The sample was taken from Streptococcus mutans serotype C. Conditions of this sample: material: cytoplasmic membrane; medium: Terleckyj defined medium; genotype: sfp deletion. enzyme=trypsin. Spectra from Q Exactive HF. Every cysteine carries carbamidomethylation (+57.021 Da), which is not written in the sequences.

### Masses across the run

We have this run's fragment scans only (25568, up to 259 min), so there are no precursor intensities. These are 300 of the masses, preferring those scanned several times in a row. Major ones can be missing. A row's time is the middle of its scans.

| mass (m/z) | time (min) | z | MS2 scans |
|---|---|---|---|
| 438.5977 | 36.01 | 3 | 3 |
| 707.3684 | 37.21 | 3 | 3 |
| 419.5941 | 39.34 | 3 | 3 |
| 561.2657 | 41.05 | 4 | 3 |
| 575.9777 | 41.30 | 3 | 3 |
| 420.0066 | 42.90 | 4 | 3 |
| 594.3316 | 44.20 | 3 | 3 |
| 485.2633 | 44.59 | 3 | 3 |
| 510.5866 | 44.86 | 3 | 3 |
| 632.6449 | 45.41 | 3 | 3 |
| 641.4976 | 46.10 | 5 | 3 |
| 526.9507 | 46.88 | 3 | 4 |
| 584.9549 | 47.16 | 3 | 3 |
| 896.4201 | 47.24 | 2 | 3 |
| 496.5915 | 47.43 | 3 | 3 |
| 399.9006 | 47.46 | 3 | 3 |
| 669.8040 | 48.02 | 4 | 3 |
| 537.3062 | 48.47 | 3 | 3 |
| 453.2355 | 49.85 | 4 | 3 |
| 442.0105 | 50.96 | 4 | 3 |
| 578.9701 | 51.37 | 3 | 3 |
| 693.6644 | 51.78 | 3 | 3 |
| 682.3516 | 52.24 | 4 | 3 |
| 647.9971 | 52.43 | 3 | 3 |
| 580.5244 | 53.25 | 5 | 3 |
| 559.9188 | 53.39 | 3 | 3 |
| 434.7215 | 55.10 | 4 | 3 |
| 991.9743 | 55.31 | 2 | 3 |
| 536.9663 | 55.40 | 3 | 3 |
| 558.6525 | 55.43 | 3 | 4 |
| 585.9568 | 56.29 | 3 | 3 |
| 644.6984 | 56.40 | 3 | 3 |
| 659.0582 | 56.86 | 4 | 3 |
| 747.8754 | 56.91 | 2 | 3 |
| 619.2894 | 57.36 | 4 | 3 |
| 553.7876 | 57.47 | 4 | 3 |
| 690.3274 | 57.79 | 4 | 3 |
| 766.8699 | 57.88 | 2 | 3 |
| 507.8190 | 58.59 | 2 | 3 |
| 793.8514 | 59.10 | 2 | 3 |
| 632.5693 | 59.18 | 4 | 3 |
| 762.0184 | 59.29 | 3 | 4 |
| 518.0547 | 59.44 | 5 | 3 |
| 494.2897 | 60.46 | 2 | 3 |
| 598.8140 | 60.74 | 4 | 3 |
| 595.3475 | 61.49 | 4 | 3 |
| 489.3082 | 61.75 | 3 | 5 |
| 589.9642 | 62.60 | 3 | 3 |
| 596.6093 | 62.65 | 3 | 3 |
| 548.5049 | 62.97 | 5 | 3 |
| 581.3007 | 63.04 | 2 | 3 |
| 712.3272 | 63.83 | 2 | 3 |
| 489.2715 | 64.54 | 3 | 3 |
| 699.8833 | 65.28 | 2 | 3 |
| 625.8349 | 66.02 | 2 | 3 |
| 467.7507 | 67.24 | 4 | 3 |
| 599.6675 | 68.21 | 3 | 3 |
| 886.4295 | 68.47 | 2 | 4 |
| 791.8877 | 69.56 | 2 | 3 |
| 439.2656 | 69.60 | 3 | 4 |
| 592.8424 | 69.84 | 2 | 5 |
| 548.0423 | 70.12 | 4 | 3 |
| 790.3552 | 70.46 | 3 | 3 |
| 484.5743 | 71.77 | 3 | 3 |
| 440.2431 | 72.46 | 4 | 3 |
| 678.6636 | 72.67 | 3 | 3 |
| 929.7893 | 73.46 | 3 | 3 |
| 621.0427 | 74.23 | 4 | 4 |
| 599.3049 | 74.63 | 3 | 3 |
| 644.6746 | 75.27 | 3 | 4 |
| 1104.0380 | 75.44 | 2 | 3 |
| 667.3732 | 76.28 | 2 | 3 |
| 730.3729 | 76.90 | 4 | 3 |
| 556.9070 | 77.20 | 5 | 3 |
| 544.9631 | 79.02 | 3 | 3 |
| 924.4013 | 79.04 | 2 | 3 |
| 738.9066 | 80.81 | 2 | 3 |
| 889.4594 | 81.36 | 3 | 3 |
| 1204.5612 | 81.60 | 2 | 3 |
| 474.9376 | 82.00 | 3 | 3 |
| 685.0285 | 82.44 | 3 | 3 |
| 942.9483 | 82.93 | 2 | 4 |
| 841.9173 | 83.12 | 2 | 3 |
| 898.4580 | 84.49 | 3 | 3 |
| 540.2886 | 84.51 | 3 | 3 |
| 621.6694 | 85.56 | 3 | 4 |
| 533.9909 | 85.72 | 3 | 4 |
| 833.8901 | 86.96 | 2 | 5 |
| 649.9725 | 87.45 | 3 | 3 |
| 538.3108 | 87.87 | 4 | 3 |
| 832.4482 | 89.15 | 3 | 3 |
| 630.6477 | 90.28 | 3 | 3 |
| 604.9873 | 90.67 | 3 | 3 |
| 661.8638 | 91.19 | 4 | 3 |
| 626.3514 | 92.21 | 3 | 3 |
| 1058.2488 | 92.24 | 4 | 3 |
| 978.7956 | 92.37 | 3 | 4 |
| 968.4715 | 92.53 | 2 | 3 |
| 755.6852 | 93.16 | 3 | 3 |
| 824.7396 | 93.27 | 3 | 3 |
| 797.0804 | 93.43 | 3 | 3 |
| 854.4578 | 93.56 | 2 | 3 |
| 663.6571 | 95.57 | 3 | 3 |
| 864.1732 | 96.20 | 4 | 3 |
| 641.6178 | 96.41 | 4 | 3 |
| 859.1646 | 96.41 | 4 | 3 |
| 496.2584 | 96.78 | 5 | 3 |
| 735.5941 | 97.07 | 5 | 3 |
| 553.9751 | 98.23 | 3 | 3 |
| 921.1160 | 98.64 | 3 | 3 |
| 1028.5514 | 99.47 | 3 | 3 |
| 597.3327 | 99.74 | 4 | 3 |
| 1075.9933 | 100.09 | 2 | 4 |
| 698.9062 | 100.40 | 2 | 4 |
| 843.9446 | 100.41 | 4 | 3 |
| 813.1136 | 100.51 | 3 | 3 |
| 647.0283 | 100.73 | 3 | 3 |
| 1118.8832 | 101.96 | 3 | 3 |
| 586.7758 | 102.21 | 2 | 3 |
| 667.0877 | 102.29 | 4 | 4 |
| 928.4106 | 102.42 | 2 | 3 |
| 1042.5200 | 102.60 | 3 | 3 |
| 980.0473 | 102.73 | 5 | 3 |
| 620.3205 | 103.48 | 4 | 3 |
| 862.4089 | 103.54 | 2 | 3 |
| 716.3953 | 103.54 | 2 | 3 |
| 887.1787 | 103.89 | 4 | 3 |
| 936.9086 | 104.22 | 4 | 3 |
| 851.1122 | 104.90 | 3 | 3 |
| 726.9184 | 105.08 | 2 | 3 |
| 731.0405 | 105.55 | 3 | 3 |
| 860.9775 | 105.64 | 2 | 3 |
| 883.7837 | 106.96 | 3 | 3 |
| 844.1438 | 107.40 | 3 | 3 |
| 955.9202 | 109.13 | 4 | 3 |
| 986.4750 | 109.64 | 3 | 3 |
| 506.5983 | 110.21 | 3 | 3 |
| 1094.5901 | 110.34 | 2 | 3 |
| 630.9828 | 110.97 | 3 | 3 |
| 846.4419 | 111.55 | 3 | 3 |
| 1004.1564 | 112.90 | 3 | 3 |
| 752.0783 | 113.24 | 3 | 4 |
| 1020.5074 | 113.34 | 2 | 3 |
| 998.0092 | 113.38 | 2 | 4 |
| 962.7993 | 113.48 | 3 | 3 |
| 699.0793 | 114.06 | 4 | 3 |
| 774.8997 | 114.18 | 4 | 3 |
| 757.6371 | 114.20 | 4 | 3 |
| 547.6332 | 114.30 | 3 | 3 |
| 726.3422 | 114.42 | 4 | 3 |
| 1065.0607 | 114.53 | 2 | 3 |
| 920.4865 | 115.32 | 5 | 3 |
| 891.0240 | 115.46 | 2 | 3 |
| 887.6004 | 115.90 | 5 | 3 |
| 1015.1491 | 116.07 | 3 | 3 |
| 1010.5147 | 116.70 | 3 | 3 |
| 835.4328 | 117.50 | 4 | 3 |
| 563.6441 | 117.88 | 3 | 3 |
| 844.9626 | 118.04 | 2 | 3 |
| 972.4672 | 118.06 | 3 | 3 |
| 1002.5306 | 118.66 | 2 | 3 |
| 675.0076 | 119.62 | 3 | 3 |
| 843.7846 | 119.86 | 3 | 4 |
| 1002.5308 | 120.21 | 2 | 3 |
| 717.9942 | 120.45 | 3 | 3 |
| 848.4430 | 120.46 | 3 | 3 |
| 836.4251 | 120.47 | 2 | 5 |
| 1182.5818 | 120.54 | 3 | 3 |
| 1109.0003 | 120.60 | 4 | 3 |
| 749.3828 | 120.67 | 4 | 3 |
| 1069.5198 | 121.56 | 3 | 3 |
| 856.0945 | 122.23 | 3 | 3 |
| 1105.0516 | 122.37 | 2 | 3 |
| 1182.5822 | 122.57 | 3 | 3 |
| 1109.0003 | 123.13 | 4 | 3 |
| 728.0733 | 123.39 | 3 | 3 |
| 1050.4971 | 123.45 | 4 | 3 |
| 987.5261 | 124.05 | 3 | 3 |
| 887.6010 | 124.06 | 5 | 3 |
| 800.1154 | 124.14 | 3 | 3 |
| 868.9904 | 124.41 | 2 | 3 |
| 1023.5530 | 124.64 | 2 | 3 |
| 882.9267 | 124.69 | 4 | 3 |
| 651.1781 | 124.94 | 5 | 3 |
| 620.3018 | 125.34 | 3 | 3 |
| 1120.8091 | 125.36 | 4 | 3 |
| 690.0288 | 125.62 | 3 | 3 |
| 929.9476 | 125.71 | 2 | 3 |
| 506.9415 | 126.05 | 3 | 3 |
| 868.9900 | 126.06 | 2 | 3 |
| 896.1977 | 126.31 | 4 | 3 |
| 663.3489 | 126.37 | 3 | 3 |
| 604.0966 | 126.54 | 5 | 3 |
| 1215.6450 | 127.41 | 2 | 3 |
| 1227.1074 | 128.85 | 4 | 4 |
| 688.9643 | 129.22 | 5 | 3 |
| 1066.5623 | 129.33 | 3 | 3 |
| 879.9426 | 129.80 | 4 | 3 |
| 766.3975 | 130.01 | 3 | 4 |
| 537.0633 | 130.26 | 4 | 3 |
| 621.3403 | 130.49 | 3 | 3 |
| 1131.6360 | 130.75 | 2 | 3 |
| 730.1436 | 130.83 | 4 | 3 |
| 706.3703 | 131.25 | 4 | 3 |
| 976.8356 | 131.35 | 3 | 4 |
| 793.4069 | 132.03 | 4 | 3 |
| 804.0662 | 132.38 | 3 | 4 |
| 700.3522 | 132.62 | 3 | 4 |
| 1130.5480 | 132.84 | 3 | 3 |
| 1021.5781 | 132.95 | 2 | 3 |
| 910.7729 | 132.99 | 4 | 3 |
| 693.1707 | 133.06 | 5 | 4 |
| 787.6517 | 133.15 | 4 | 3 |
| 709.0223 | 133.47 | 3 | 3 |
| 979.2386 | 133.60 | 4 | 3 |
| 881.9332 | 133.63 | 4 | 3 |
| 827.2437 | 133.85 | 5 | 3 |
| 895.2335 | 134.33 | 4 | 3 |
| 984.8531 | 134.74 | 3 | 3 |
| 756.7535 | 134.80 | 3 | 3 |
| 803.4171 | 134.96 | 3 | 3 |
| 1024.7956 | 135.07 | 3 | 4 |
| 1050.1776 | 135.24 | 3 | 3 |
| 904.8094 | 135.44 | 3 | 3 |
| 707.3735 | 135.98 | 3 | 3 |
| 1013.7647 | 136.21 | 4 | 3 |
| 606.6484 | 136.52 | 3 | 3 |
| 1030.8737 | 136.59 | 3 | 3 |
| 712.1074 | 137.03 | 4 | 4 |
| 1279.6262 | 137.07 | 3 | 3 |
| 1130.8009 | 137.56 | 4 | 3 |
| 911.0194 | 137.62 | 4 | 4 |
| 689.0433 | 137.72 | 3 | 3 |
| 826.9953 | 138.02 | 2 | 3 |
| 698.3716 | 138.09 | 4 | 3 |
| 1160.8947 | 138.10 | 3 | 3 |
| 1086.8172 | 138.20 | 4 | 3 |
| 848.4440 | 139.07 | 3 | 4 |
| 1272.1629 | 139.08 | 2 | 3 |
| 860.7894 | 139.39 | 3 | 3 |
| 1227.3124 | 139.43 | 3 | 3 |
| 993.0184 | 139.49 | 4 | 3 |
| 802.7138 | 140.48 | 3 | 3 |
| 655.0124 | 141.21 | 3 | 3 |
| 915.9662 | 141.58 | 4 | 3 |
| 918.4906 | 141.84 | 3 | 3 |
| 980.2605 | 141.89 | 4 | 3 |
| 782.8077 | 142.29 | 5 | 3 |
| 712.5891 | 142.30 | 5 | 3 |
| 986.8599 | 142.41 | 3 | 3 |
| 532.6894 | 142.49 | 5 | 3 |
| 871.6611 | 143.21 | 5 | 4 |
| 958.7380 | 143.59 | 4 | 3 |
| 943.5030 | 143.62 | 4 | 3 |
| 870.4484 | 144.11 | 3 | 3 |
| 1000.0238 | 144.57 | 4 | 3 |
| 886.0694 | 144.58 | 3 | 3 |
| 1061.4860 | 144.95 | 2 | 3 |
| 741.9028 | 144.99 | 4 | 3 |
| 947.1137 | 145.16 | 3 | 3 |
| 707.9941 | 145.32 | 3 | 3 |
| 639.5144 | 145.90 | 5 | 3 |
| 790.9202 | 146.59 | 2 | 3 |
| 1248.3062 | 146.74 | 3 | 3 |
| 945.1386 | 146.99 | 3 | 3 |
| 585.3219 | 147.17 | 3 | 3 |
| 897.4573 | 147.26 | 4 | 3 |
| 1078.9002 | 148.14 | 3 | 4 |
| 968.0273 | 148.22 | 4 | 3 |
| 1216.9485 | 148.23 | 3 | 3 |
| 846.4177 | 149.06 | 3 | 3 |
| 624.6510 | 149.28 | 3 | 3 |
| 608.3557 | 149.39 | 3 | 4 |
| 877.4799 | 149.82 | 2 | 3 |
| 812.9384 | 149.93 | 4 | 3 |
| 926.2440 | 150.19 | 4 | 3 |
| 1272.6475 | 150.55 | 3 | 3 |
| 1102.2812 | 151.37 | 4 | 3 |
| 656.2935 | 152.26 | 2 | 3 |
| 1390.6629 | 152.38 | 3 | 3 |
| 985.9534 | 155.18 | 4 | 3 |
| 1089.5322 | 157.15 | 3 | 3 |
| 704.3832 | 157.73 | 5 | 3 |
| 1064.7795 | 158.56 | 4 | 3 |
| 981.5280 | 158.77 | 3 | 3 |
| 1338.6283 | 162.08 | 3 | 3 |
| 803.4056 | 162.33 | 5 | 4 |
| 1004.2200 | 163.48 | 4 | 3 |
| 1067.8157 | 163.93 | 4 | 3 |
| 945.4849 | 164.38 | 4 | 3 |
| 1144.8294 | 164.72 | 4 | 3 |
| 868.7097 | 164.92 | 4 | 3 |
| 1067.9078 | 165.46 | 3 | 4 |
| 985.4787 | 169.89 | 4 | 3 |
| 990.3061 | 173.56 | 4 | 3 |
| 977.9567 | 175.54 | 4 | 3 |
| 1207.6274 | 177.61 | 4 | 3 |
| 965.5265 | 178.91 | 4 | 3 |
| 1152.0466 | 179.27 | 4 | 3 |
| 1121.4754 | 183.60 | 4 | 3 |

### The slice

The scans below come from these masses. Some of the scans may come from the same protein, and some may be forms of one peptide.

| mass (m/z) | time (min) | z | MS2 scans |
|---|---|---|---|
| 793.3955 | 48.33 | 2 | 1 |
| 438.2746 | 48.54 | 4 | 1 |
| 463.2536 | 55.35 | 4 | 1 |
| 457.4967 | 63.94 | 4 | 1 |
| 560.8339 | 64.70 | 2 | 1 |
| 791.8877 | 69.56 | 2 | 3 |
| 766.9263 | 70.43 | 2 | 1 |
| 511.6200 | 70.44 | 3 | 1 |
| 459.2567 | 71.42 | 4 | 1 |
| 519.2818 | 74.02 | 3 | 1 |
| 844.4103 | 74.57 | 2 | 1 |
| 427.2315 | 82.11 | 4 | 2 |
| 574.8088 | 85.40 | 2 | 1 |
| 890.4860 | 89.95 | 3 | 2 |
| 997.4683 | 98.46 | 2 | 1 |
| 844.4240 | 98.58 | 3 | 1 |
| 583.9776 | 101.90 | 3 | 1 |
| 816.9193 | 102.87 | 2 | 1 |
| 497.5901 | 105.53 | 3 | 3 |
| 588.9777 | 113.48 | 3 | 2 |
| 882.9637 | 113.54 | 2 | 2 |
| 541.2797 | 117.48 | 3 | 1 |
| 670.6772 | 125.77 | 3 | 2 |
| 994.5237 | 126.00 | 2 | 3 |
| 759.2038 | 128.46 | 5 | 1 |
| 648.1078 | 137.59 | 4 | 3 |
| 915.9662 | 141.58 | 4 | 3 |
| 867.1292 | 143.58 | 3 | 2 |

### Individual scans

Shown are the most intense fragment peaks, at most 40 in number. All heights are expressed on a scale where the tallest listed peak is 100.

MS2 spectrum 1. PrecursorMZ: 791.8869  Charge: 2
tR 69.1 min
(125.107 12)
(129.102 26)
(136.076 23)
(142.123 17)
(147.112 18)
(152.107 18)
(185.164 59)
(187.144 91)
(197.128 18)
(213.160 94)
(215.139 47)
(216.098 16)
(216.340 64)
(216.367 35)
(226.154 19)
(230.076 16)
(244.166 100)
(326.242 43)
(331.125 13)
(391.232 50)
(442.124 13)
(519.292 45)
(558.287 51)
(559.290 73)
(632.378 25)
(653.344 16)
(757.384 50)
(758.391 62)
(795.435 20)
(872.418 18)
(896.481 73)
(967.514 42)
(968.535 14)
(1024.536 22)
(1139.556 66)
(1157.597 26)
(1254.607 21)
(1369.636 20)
Assigned peaks: -
Top hit: no confident match

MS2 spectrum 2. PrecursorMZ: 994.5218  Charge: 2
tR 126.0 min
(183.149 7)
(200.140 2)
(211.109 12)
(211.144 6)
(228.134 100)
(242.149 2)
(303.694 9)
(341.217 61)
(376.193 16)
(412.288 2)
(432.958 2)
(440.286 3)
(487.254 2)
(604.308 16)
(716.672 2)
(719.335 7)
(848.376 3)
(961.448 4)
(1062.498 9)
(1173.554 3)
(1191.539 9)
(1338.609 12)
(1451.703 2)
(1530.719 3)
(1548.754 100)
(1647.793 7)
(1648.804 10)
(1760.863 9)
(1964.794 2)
Assigned peaks: 183.149 is internal PL-CO | 200.140 is a2 | 211.109 is b2-NH3 | 211.144 is internal PL | 228.134 is b2 | 242.149 is internal QI | 341.217 is b3 | 376.193 is y3 | 412.288 is a4 | 440.286 is b4 | 487.254 is internal PLFE | 604.308 is y5 | 719.335 is y6 | 848.376 is y7 | 961.448 is y8 | 1062.498 is y9 | 1173.554 is y10-H2O | 1191.539 is y10 | 1338.609 is y11 | 1451.703 is y12 | 1530.719 is y13-H2O | 1548.754 is y13 | 1647.793 is y14 | 1648.804 is y14+i
Top hit: VQIVPLFETIEDLDNSR
Assignment confidence: high, 99%
Not ruled out: none

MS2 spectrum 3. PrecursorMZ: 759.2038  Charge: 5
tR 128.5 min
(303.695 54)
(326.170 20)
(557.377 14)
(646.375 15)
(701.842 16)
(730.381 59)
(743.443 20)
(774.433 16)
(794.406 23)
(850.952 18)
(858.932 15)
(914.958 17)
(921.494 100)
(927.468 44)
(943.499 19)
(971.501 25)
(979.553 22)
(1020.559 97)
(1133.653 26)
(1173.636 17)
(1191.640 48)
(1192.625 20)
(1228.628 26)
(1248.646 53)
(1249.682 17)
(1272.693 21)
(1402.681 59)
Assigned peaks: 326.170 is internal PLD | 557.377 is y5 | 743.443 is y7 | 774.433 is b14-H2O(2+) | 914.958 is y16(2+) | 927.468 is b8 | 971.501 is y17(2+) | 979.553 is y9 | 1173.636 is y11-H2O | 1191.640 is y11
Top hit: ALNELEKEISPLDLDAVIISHYHPDHVADLGVLR
Assignment confidence: low, 60%
Not ruled out: none

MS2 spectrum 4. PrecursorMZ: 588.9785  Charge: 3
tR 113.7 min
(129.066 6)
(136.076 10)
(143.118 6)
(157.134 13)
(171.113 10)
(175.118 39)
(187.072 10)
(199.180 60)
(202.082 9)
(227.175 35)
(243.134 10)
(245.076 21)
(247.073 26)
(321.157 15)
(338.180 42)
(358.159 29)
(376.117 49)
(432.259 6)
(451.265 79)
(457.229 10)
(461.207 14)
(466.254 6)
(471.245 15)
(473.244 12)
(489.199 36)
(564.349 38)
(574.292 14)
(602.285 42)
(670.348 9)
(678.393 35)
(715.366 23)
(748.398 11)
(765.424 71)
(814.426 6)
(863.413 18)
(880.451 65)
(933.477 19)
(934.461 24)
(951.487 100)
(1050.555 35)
Assigned peaks: 136.076 is imm Y | 143.118 is internal VA-CO | 171.113 is internal VA | 175.118 is y1 | 187.072 is internal AD | 199.180 is a2 | 202.082 is internal SN | 227.175 is b2 | 243.134 is internal EI | 245.076 is internal DE | 247.073 is internal MD | 321.157 is y2-NH3 | 338.180 is y2 | 358.159 is internal DEI | 376.117 is internal MDE | 451.265 is y3 | 457.229 is internal DEIV | 473.244 is b4 | 489.199 is internal IMDE | 564.349 is y4 | 574.292 is a5 | 602.285 is b5 | 678.393 is y5 | 715.366 is b6 | 748.398 is y6-NH3 | 765.424 is y6 | 880.451 is y7 | 933.477 is y8-H2O | 934.461 is y8-NH3 | 951.487 is y8 | 1050.555 is y9
Top hit: LIMDEIVADSNLIYR
Assignment confidence: high, 99%
Not ruled out: none

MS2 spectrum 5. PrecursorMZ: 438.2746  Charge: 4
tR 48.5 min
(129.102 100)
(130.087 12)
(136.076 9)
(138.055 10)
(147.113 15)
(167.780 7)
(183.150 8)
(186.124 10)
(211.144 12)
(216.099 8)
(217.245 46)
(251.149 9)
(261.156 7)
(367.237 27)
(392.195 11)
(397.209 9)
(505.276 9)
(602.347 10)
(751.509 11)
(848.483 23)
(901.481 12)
Assigned peaks: 129.102 is y1-H2O | 130.087 is y1-NH3 | 147.113 is y1 | 211.144 is b2-NH3 | 261.156 is y2 | 392.195 is y3 | 397.209 is internal PEAV | 505.276 is y4 | 901.481 is y8
Top hit: VKPIIIGKPEAVIMNK
Assignment confidence: fairly high, 90%
Not ruled out: none

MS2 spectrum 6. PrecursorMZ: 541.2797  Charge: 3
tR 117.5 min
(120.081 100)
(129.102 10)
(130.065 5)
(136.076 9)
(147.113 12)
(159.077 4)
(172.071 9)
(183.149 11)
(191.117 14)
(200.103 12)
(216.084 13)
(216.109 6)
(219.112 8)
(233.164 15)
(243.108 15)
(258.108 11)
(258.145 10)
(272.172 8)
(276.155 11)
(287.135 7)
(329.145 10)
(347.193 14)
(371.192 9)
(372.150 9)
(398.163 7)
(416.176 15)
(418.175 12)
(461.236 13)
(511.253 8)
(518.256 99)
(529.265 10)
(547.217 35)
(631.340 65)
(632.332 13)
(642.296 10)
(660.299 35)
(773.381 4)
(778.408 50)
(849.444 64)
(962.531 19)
Assigned peaks: 120.081 is imm F | 129.102 is y1-H2O | 147.113 is y1 | 159.077 is internal SA | 172.071 is internal GN | 191.117 is internal AF-CO | 200.103 is internal AQ | 219.112 is internal AF | 243.108 is internal GNA | 258.108 is internal QE | 258.145 is y2-H2O | 276.155 is y2 | 287.135 is internal SAQ | 329.145 is internal AQE | 347.193 is y3 | 371.192 is internal QEI | 372.150 is internal GNAE | 416.176 is internal SAQE | 418.175 is b4 | 461.236 is y4 | 518.256 is y5 | 547.217 is b5 | 631.340 is y6 | 642.296 is b6-H2O | 660.299 is b6 | 773.381 is b7 | 778.408 is y7 | 849.444 is y8 | 962.531 is y9
Top hit: MSAQEIIAFIGNAEK
Assignment confidence: high, 99%
Not ruled out: none

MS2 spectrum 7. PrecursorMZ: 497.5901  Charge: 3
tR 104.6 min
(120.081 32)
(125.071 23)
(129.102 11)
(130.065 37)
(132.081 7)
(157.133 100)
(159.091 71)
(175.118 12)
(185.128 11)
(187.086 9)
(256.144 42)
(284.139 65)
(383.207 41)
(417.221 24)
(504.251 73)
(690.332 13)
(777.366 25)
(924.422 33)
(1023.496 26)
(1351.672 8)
Assigned peaks: 120.081 is imm F | 157.133 is a2 | 159.091 is imm W | 175.118 is y1 | 185.128 is b2 | 256.144 is internal PW-CO | 284.139 is internal PW | 383.207 is internal PWV | 417.221 is y3 | 504.251 is y4 | 690.332 is y5 | 777.366 is y6 | 924.422 is y7 | 1023.496 is y8
Top hit: AIPWVFSWSQNR
Assignment confidence: high, 99%
Not ruled out: none

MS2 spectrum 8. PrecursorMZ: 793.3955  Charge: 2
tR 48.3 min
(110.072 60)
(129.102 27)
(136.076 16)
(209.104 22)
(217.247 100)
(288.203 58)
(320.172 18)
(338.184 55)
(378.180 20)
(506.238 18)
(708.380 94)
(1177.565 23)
Assigned peaks: 110.072 is imm H | 129.102 is y1-H2O | 320.172 is b3-H2O | 338.184 is b3 | 378.180 is y3 | 506.238 is y4 | 1177.565 is y10
Top hit: TVHAEMNALIQCAK
Assignment confidence: fairly high, 90%
Not ruled out: none

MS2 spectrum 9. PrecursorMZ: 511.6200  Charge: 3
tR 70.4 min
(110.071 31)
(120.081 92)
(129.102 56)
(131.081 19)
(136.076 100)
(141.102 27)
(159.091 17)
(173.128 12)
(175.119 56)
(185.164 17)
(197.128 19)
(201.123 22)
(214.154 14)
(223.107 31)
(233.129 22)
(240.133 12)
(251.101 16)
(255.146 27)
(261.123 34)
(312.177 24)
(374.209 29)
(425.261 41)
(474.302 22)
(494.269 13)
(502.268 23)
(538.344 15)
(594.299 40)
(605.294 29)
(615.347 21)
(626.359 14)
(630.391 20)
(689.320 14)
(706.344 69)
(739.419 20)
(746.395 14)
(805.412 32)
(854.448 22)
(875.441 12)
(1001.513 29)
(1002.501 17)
Assigned peaks: 136.076 is imm Y | 175.119 is y1 | 214.154 is a2 | 374.209 is internal LPY | 502.268 is b4 | 605.294 is y5 | 615.347 is b5 | 689.320 is y6-NH3 | 706.344 is y6 | 805.412 is y7
Top hit: QLPYILVTNNTTR
Assignment confidence: high, 99%
Not ruled out: none

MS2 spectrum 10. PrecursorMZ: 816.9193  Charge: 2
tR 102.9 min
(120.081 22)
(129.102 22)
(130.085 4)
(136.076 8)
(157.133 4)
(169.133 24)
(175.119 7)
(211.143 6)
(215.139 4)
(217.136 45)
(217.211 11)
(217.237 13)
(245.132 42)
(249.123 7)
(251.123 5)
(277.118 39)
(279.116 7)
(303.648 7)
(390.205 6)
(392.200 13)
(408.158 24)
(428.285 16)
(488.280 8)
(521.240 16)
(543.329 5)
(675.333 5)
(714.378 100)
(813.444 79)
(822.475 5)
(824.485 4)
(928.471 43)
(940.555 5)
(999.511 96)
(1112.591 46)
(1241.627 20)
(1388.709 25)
Assigned peaks: 120.081 is imm F | 175.119 is y1 | 217.136 is a2 | 245.132 is b2 | 249.123 is internal FE-CO | 251.123 is internal MF-CO | 277.118 is internal FE | 279.116 is internal MF | 390.205 is internal FEI | 392.200 is b3 | 408.158 is internal MFE | 488.280 is y4 | 521.240 is b4 | 714.378 is y6 | 813.444 is y7 | 928.471 is y8 | 999.511 is y9 | 1112.591 is y10 | 1241.627 is y11 | 1388.709 is y12
Top hit: IMFEIADVPEE[Methyl]VAR
Assignment confidence: medium, 75%
Not ruled out: IMFEIADVPE[Methyl]EVAR, very low, 10%
The site of the modification is ambiguous.

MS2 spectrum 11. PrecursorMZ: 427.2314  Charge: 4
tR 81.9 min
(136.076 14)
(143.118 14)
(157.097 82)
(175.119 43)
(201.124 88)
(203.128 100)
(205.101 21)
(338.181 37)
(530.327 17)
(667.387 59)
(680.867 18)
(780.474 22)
Assigned peaks: 175.119 is y1 | 205.101 is a2 | 530.327 is y4 | 667.387 is y5 | 680.867 is y11(2+) | 780.474 is y6
Top hit: TMLDLTNHIHELLR
Assignment confidence: fairly high, 90%
Not ruled out: none

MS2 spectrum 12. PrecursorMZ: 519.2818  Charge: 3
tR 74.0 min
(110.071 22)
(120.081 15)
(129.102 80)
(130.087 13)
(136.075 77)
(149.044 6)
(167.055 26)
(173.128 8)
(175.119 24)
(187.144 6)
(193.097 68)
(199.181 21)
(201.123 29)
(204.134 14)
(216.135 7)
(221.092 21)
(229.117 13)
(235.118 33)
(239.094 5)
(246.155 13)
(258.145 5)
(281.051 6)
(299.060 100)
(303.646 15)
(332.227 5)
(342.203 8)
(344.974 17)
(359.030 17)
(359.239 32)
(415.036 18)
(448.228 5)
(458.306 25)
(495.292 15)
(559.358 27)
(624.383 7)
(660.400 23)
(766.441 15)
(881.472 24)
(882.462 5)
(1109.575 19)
Assigned peaks: 129.102 is y1-H2O | 130.087 is y1-NH3 | 136.075 is imm Y | 193.097 is a2 | 204.134 is y2 | 221.092 is b2 | 332.227 is y3 | 342.203 is internal LID | 495.292 is y4 | 766.441 is y7 | 881.472 is y8 | 1109.575 is y10
Top hit: GYLIDLDGTIYKGK
Assignment confidence: high, 99%
Not ruled out: none

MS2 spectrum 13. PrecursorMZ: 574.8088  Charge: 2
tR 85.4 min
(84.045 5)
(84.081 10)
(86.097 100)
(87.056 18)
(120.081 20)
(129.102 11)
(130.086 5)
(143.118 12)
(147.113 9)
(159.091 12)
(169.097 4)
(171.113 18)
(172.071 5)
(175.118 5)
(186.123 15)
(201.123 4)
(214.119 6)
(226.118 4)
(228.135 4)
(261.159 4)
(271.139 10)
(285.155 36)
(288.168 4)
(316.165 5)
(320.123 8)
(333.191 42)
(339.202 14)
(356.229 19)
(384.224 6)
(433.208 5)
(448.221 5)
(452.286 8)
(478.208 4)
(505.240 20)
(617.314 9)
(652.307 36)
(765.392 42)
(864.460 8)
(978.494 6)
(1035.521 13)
Assigned peaks: 84.081 is imm K-NH3 | 86.097 is imm L/I | 87.056 is imm N | 120.081 is imm F | 129.102 is y1-H2O | 130.086 is y1-NH3 | 143.118 is a2 | 147.113 is y1 | 159.091 is imm W | 171.113 is b2 | 172.071 is internal GN | 186.123 is internal NV-CO | 214.119 is internal NV | 261.159 is internal LF | 271.139 is internal GNV | 285.155 is b3 | 316.165 is y2-NH3 | 320.123 is internal FGD | 333.191 is y2 | 356.229 is a4 | 384.224 is b4 | 433.208 is internal LFGD | 448.221 is y3 | 505.240 is y4 | 652.307 is y5 | 765.392 is y6 | 864.460 is y7 | 978.494 is y8 | 1035.521 is y9
Top hit: LGNVLFGDWK
Assignment confidence: high, 99%
Not ruled out: none

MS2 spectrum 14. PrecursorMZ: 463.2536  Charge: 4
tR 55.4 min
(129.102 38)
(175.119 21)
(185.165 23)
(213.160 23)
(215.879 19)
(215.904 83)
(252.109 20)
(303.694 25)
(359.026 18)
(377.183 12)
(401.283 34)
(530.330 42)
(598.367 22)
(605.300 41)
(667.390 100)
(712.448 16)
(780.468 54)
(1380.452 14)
Against scan 11, this peptide measures about 144.09 Da heavier. Recurring here: that scan's y1, y4, y5 and y6.
Assigned peaks: 175.119 is y1 | 252.109 is internal NH | 377.183 is b3 | 401.283 is y3 | 530.330 is y4 | 605.300 is b5 | 667.390 is y5 | 780.468 is y6
Top hit: KTM[Oxidation]LDLTNHIHELLR
Assignment confidence: high, 99%
Not ruled out: none

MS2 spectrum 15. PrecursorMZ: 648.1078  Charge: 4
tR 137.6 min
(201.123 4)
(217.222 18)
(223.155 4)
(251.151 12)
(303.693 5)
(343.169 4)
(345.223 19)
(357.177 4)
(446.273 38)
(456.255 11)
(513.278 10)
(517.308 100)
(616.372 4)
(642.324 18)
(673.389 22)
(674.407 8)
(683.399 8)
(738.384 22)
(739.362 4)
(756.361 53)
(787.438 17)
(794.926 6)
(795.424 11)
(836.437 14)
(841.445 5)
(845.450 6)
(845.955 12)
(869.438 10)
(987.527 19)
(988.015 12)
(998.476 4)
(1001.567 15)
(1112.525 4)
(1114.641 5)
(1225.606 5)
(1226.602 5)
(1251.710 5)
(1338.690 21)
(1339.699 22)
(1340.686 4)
Assigned peaks: 223.155 is internal IH-CO | 251.151 is internal IH | 343.169 is b3 | 345.223 is y3 | 357.177 is internal ENL | 446.273 is y4 | 456.255 is b4 | 513.278 is b5 | 517.308 is y5 | 616.372 is y6 | 642.324 is b6 | 673.389 is y7 | 738.384 is b13(2+) | 756.361 is b7 | 787.438 is y8 | 794.926 is b14(2+) | 795.424 is b14(2+)+i | 836.437 is b15-H2O(2+) | 841.445 is a8 | 845.450 is b15(2+) | 869.438 is b8 | 987.527 is b18(2+) | 998.476 is b9 | 1001.567 is y10 | 1112.525 is b10 | 1114.641 is y11 | 1225.606 is b11 | 1226.602 is b11+i | 1251.710 is y12 | 1338.690 is b12 | 1339.699 is b12+i
Top hit: RGELGENLENLIHITINGVATGLR
Assignment confidence: high, 99%
Not ruled out: none

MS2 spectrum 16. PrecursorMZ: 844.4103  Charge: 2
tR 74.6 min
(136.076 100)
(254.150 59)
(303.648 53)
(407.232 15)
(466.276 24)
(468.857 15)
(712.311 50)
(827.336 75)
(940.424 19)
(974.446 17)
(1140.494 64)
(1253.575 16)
Assigned peaks: 136.076 is imm Y | 254.150 is b3-H2O | 712.311 is y6 | 827.336 is y7 | 940.424 is y8 | 1140.494 is y10 | 1253.575 is y11
Top hit: ASIYLAEIN[Deamidated]GYDTEK
Assignment confidence: fairly high, 90%
Not ruled out: none

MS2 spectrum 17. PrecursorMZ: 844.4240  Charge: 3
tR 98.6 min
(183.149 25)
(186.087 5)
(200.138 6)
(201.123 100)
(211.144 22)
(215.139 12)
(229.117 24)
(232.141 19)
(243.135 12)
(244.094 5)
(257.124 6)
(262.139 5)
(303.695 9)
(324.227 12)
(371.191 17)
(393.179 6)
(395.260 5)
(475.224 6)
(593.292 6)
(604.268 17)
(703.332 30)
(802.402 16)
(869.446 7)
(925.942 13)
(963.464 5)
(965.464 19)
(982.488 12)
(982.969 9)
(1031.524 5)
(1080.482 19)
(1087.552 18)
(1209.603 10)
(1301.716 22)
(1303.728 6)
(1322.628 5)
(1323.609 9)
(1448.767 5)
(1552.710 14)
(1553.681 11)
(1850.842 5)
Assigned peaks: 183.149 is internal PL-CO | 186.087 is internal AN | 201.123 is a2 | 211.144 is internal PL | 215.139 is internal LT | 229.117 is b2 | 232.141 is y2 | 244.094 is internal EN | 324.227 is internal PLL | 475.224 is y4 | 604.268 is y5 | 703.332 is y6 | 802.402 is y7 | 925.942 is y16(2+) | 965.464 is y8 | 982.488 is y17(2+) | 1080.482 is y9 | 1087.552 is y19(2+) | 1322.628 is y11 | 1552.710 is y13
Top hit: DIEPLLANLTENKDYVVEQDGR
Assignment confidence: high, 99%
Not ruled out: none
Probably co-isolated: IEQVNAALDQFPLKEQISLMDK (3+, m/z 844.11): 243.135 is b2 | 262.139 is y2 | 371.191 is b3 | 393.179 is y3 | 593.292 is y5 | 1301.716 is y11 | 1448.767 is y12

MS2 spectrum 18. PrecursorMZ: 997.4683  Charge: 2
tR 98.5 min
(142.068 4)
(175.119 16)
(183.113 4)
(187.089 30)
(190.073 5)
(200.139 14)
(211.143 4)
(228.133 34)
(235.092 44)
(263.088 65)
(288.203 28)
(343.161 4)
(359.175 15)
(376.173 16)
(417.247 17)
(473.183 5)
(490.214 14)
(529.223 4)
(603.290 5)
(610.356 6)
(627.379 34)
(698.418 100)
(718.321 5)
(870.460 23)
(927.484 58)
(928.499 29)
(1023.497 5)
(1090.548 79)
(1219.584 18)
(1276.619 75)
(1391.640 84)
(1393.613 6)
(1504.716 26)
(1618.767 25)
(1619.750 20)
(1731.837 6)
Assigned peaks: 175.119 is y1 | 200.139 is internal IN-CO | 211.143 is internal PI | 228.133 is internal IN | 235.092 is a2 | 263.088 is b2 | 288.203 is y2 | 343.161 is internal NLD | 359.175 is internal MIN | 376.173 is b3 | 417.247 is y3 | 473.183 is b4-NH3 | 490.214 is b4 | 603.290 is b5 | 610.356 is y5-NH3 | 627.379 is y5 | 698.418 is y6 | 718.321 is b6 | 870.460 is y8 | 927.484 is y9 | 1090.548 is y10 | 1219.584 is y11 | 1276.619 is y12 | 1391.640 is y13 | 1504.716 is y14 | 1618.767 is y15 | 1731.837 is y16
Top hit: MMINLDGEYGGDAPIELR
Assignment confidence: high, 99%
Not ruled out: none

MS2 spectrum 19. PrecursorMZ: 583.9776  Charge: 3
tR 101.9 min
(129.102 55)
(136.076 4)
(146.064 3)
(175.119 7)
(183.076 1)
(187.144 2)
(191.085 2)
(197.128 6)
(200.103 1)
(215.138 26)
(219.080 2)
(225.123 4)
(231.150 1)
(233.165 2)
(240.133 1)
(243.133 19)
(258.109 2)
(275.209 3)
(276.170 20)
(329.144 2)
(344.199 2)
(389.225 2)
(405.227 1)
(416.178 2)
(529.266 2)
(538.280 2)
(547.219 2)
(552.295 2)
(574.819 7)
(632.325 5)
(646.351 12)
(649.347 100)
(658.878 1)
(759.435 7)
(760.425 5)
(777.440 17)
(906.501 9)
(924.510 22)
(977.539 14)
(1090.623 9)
Relative to scan 6, this peptide measures about 128.09 Da heavier. Shared peaks include scan 6's b5. Shifted by that mass: scan 6's y1 to 275.209 (y2 here), y5 to 646.351 (y6 here), y6 to 759.435 (y7 here), y7 to 906.501 (y8 here), y8 to 977.539 (y9 here).
Assigned peaks: 129.102 is y1-H2O | 191.085 is a2 | 219.080 is b2 | 275.209 is y2 | 547.219 is b5 | 646.351 is y6 | 759.435 is y7 | 906.501 is y8 | 977.539 is y9 | 1090.623 is y10
Top hit: MSAQEIIAFIGNAEKK
Assignment confidence: high, 99%
Not ruled out: none

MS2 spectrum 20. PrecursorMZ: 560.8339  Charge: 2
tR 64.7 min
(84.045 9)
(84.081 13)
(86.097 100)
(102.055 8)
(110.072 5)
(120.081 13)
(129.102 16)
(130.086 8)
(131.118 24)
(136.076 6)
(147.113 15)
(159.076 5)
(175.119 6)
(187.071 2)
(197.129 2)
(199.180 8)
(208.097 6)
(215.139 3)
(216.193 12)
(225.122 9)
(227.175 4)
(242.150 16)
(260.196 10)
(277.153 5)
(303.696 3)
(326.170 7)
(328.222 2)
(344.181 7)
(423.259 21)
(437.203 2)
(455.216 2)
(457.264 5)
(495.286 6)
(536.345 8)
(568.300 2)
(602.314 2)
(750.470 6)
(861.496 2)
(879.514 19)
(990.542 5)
Assigned peaks: 84.045 is imm E-H2O | 84.081 is imm K-NH3 | 86.097 is imm L/I | 102.055 is imm E | 129.102 is y1-H2O | 130.086 is y1-NH3 | 136.076 is imm Y | 147.113 is y1 | 197.129 is internal TL-H2O | 199.180 is internal LI-CO | 215.139 is internal TL | 225.122 is b2-NH3 | 227.175 is internal LI | 242.150 is b2 | 260.196 is y2 | 277.153 is internal IY | 326.170 is internal ETL-H2O | 328.222 is internal TLI | 344.181 is internal ETL | 423.259 is y3 | 455.216 is b4-NH3 | 457.264 is internal ETLI | 495.286 is y8-H2O(2+) | 536.345 is y4 | 568.300 is b5-NH3 | 750.470 is y6 | 861.496 is y7-H2O | 879.514 is y7 | 990.542 is y8-NH3
Top hit: LQETLIYLK
Assignment confidence: high, 99%
Not ruled out: none

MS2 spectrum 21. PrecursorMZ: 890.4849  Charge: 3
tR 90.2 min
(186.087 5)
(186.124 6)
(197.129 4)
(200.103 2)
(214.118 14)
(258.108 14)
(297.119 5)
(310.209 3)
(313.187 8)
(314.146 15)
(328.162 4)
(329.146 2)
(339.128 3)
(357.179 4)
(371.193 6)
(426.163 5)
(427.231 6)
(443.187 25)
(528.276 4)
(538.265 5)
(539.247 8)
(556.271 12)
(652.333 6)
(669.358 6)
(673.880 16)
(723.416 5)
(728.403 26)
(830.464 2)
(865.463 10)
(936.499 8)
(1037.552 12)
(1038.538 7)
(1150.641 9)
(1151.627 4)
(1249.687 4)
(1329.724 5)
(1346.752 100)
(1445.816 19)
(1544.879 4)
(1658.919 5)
Assigned peaks: 186.087 is b2 | 186.124 is internal NV-CO | 197.129 is internal VP | 200.103 is internal AQ | 214.118 is internal NV | 258.108 is internal QE | 297.119 is b3-NH3 | 310.209 is internal PVL | 313.187 is internal VNV | 314.146 is b3 | 328.162 is internal NVN | 329.146 is internal AQE | 357.179 is internal LEN | 371.193 is internal QEI | 426.163 is b4-NH3 | 427.231 is internal NVNV | 443.187 is b4 | 528.276 is a5 | 538.265 is b5-H2O | 539.247 is b5-NH3 | 556.271 is b5 | 652.333 is b6-NH3 | 669.358 is b6 | 673.880 is y12(2+) | 723.416 is y13(2+) | 728.403 is y6 | 865.463 is y7 | 936.499 is y8 | 1037.552 is y9 | 1150.641 is y10 | 1329.724 is y12-NH3 | 1346.752 is y12 | 1445.816 is y13 | 1544.879 is y14 | 1658.919 is y15
Top hit: NAQEILENVNVVPVLTAHPTQVQR
Assignment confidence: high, 99%
Not ruled out: none

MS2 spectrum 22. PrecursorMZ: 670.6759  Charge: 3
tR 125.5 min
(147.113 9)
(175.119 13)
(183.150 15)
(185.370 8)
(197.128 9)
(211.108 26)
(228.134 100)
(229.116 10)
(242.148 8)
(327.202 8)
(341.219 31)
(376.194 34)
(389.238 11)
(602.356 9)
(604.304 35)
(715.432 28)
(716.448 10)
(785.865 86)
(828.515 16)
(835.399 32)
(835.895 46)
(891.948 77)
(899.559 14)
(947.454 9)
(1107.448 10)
Assigned peaks: 175.119 is y1 | 197.128 is internal VP | 211.108 is b2-NH3 | 228.134 is b2 | 229.116 is internal DL | 242.148 is internal QI | 341.219 is b3 | 376.194 is y3 | 604.304 is y5 | 785.865 is y13(2+) | 835.399 is y14(2+) | 835.895 is y14(2+)+i | 891.948 is y15(2+)
Top hit: VQIVPLFETIEDLDNSR with a sodium ion in place of a proton (+21.982 Da) (unlocalised)
Assignment confidence: low, 40%
Not ruled out: none

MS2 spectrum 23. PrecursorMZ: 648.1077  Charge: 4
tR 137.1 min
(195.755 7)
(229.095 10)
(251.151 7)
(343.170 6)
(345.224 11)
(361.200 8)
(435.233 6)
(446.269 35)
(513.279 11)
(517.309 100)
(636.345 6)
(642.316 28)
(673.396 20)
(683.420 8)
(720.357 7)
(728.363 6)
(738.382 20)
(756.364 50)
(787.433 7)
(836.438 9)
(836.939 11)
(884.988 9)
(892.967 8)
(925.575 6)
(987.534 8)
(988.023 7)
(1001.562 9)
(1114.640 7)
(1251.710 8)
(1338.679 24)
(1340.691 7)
The same precursor as scan 15. Recurring here: scan 15's y3, y4, y5, y7, y8, y10, y11 and y12.
Assigned peaks: 251.151 is internal IH | 343.170 is b3 | 345.224 is y3 | 435.233 is b8(2+) | 446.269 is y4 | 513.279 is b5 | 517.309 is y5 | 642.316 is b6 | 673.396 is y7 | 728.363 is a7 | 738.382 is b13(2+) | 756.364 is b7 | 787.433 is y8 | 836.438 is b15-H2O(2+) | 836.939 is b15-NH3(2+) | 987.534 is b18(2+) | 1001.562 is y10 | 1114.640 is y11 | 1251.710 is y12 | 1338.679 is b12
Top hit: RGELGENLENLIHITINGVATGLR
Assignment confidence: high, 99%
Not ruled out: none

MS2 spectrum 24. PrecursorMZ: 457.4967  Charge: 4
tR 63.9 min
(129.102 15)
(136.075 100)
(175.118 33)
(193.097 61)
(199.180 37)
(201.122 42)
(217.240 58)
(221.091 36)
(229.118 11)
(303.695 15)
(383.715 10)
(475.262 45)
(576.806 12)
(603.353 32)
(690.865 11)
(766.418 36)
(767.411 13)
Against scan 12, the neutral mass is about 271.13 Da heavier. Shared peaks include scan 12's b2. Shifted by that mass: that scan's y2 to 475.262 (y4 here), y3 to 603.353 (y5 here), y4 to 766.418 (y6 here).
Assigned peaks: 136.075 is imm Y | 175.118 is y1 | 193.097 is a2 | 201.122 is internal ID-CO | 221.091 is b2 | 229.118 is internal ID | 383.715 is y6(2+) | 475.262 is y4 | 576.806 is y10(2+) | 603.353 is y5 | 690.865 is y12(2+) | 766.418 is y6
Top hit: GYLIDLDGTIYKGKDR
Assignment confidence: fairly high, 90%
Not ruled out: none

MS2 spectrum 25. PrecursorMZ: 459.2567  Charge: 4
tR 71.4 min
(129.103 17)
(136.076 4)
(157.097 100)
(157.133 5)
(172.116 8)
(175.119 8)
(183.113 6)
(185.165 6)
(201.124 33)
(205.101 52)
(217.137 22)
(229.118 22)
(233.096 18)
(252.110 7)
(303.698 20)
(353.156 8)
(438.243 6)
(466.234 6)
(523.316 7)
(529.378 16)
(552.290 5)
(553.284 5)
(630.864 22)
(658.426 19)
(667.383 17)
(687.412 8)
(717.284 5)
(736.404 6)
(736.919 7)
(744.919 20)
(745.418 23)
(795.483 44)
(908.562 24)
Compared with scan 11, the neutral mass is about 128.10 Da heavier. Moved by the same mass, divided by the ion's charge: that scan's y4 to 658.426 (y5 here), y5 to 795.483 (y6 here), y6 to 908.562 (y7 here), y11(2+) to 744.919 (y12(2+) here).
Assigned peaks: 129.103 is y1-H2O | 201.124 is internal LD-CO | 205.101 is a2 | 229.118 is internal LD | 233.096 is b2 | 252.110 is internal NH | 353.156 is internal TNH | 523.316 is y8(2+) | 529.378 is y4 | 630.864 is y10(2+) | 658.426 is y5 | 687.412 is y11(2+) | 736.404 is y12-NH3(2+) | 744.919 is y12(2+) | 745.418 is y12(2+)+i | 795.483 is y6 | 908.562 is y7
Top hit: TMLDLTNHIHELLRK
Assignment confidence: high, 99%
Not ruled out: none

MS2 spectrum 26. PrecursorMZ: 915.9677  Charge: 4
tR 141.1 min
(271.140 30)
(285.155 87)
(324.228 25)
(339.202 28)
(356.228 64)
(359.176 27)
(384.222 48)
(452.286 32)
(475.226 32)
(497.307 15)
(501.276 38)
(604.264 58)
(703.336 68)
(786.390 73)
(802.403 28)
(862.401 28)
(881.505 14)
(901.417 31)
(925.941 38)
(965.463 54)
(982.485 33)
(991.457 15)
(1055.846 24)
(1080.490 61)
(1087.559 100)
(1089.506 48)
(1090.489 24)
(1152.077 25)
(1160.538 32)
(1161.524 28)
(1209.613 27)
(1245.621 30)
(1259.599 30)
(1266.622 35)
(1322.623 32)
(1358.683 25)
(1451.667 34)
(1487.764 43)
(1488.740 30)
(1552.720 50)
Relative to scan 17, this peptide measures about 1129.59 Da heavier. Shared peaks include scan 17's y7, y8, y9, y11, y13, y16(2+), y17(2+) and y19(2+).
Assigned peaks: 271.140 is internal GNV | 285.155 is b3 | 324.228 is internal PLL | 356.228 is a4 | 384.222 is b4 | 475.226 is y4 | 497.307 is b5 | 604.264 is y5 | 703.336 is y6 | 802.403 is y7 | 925.941 is y16(2+) | 965.463 is y8 | 982.485 is y17(2+) | 1080.490 is y9 | 1087.559 is y19(2+) | 1152.077 is y20(2+) | 1245.621 is b11 | 1322.623 is y11 | 1451.667 is y12 | 1487.764 is b13 | 1552.720 is y13
Top hit: LGNVLFGDWKDIEPLLANLTENKDYVVEQDGR
Assignment confidence: high, 99%
Not ruled out: none

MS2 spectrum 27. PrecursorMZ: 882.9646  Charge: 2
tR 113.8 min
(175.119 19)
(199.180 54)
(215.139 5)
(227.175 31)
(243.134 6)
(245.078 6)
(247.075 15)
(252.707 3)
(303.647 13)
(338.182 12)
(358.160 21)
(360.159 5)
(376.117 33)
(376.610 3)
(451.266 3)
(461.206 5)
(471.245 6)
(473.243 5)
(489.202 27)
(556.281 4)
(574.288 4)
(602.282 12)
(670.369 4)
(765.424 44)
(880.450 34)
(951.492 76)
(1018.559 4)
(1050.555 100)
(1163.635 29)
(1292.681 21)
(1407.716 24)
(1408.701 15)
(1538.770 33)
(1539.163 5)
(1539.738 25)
The same neutral mass as scan 4, in a different charge state and at about the same time. Shared peaks include scan 4's b5, y1, y2, y3, y6, y7, y8 and y9.
Assigned peaks: 175.119 is y1 | 199.180 is a2 | 215.139 is internal EI-CO | 227.175 is b2 | 243.134 is internal EI | 245.078 is internal DE | 247.075 is internal MD | 338.182 is y2 | 358.160 is internal DEI | 360.159 is internal IMD | 376.117 is internal MDE | 451.266 is y3 | 473.243 is b4 | 489.202 is internal IMDE | 574.288 is a5 | 602.282 is b5 | 765.424 is y6 | 880.450 is y7 | 951.492 is y8 | 1050.555 is y9 | 1163.635 is y10 | 1292.681 is y11 | 1407.716 is y12
Top hit: LIMDEIVADSNLIYR
Assignment confidence: high, 99%
Not ruled out: none

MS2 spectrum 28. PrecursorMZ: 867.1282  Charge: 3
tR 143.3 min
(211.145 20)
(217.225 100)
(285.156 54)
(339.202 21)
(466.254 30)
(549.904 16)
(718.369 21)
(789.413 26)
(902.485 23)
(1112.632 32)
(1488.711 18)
Assigned peaks: 211.145 is internal PL | 285.156 is b3 | 718.369 is y6 | 789.413 is y7 | 902.485 is y8 | 1112.632 is y10
Top hit: LGNVLFGDWKDIEPLLANLTENK
Assignment confidence: low, 60%
Not ruled out: none

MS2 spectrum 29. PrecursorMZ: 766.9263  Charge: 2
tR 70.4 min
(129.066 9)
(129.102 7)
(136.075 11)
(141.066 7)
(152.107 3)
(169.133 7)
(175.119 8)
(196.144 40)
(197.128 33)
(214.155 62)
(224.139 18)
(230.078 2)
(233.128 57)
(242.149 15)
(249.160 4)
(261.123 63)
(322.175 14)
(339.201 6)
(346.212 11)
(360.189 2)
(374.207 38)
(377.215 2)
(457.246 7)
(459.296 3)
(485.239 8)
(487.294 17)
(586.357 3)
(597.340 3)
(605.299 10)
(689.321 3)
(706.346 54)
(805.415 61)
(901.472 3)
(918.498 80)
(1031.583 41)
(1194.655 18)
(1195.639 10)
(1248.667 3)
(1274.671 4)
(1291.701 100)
Same neutral mass as scan 9, in a different charge state and at about the same time. Shared peaks include scan 9's y1, y5, y6 and y7.
Assigned peaks: 136.075 is imm Y | 175.119 is y1 | 214.155 is a2 | 224.139 is b2-H2O | 233.128 is internal PY-CO | 242.149 is b2 | 261.123 is internal PY | 322.175 is b3-NH3 | 339.201 is b3 | 360.189 is y3-NH3 | 374.207 is internal LPY | 377.215 is y3 | 485.239 is b4-NH3 | 487.294 is internal LPYI | 586.357 is internal PYILV | 597.340 is b5-H2O | 605.299 is y5 | 689.321 is y6-NH3 | 706.346 is y6 | 805.415 is y7 | 901.472 is y8-NH3 | 918.498 is y8 | 1031.583 is y9 | 1194.655 is y10 | 1274.671 is y11-NH3 | 1291.701 is y11
Top hit: QLPYILVTNNTTR
Assignment confidence: high, 99%
Not ruled out: none

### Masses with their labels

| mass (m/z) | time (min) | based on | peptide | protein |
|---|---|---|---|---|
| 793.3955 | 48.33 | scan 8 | TVHAEMNALIQCAK | Competence protein ComE (A0AAX1K251) |
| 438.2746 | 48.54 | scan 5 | VKPIIIGKPEAVIMNK | Phosphatases involved in N-acetyl-glucosamine catabolism (Q8DTD6) |
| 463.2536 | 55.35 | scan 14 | KTM[Oxidation]LDLTNHIHELLR | ppc |
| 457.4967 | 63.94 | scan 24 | GYLIDLDGTIYKGKDR | Phosphatases involved in N-acetyl-glucosamine catabolism (Q8DTD6) |
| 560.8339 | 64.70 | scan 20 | LQETLIYLK | ppc |
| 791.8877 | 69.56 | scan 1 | not assigned | - |
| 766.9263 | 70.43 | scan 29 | QLPYILVTNNTTR | Phosphatases involved in N-acetyl-glucosamine catabolism (Q8DTD6) |
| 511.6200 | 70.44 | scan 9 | QLPYILVTNNTTR | Phosphatases involved in N-acetyl-glucosamine catabolism (Q8DTD6) |
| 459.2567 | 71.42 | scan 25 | TMLDLTNHIHELLRK | ppc |
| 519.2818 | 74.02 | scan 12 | GYLIDLDGTIYKGK | Phosphatases involved in N-acetyl-glucosamine catabolism (Q8DTD6) |
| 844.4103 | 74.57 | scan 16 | ASIYLAEIN[Deamidated]GYDTEK | yqeK |
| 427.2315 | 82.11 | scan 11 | TMLDLTNHIHELLR | ppc |
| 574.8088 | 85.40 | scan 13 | LGNVLFGDWK | dapH |
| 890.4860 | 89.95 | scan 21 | NAQEILENVNVVPVLTAHPTQVQR | ppc |
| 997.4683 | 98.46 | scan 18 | MMINLDGEYGGDAPIELR | Diacylglycerol kinase (A0AAX1K3L6) |
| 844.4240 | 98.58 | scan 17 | DIEPLLANLTENKDYVVEQDGR | dapH |
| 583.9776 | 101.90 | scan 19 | MSAQEIIAFIGNAEKK | dapH |
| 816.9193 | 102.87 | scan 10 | IMFEIADVPEE[Methyl]VAR (site uncertain) | rplP |
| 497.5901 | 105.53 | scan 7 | AIPWVFSWSQNR | ppc |
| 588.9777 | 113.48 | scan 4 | LIMDEIVADSNLIYR | ppc |
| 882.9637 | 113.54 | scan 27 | LIMDEIVADSNLIYR | ppc |
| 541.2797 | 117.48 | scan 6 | MSAQEIIAFIGNAEK | dapH |
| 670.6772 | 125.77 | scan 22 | VQIVPLFETIEDLDNSR + a sodium ion in place of a proton (+21.982 Da) (site open) (only a guess) | ppc, if the peptide is right |
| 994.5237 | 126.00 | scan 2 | VQIVPLFETIEDLDNSR | ppc |
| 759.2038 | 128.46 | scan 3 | ALNELEKEISPLDLDAVIISHYHPDHVADLGVLR (uncertain) | MBL fold metallo-hydrolase (A0AAX1K0V8), if the peptide is right |
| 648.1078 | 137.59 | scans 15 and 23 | RGELGENLENLIHITINGVATGLR | ppc |
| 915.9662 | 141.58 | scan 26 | LGNVLFGDWKDIEPLLANLTENKDYVVEQDGR | dapH |
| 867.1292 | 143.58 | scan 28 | LGNVLFGDWKDIEPLLANLTENK (uncertain) | dapH, if the peptide is right |

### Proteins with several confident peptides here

- Scans 2, 4, 7, 11, 14, 15, 20, 21, 23, 25 and 27: 9 peptides of Phosphoenolpyruvate carboxylase (ppc, Q8DV10). These scans cover residues 121-160, 331-339, 520-536, 682-696, 741-752 and 881-904 of its 907 residues. Scan 22 may belong here too.
- Scans 5, 9, 12, 24 and 29: 4 peptides of Phosphatases involved in N-acetyl-glucosamine catabolism (SMU_1415c, Q8DTD6). These scans cover residues 5-20, 35-47 and 174-189 of its 257 residues.
- Scans 6, 13, 17, 19 and 26: 5 peptides of 2,3,4,5-tetrahydropyridine-2,6-dicarboxylate N-acetyltransferase (dapH, Q8DVY7). These scans cover residues 6-21 and 43-74 of its 232 residues. Scan 28 may belong here too.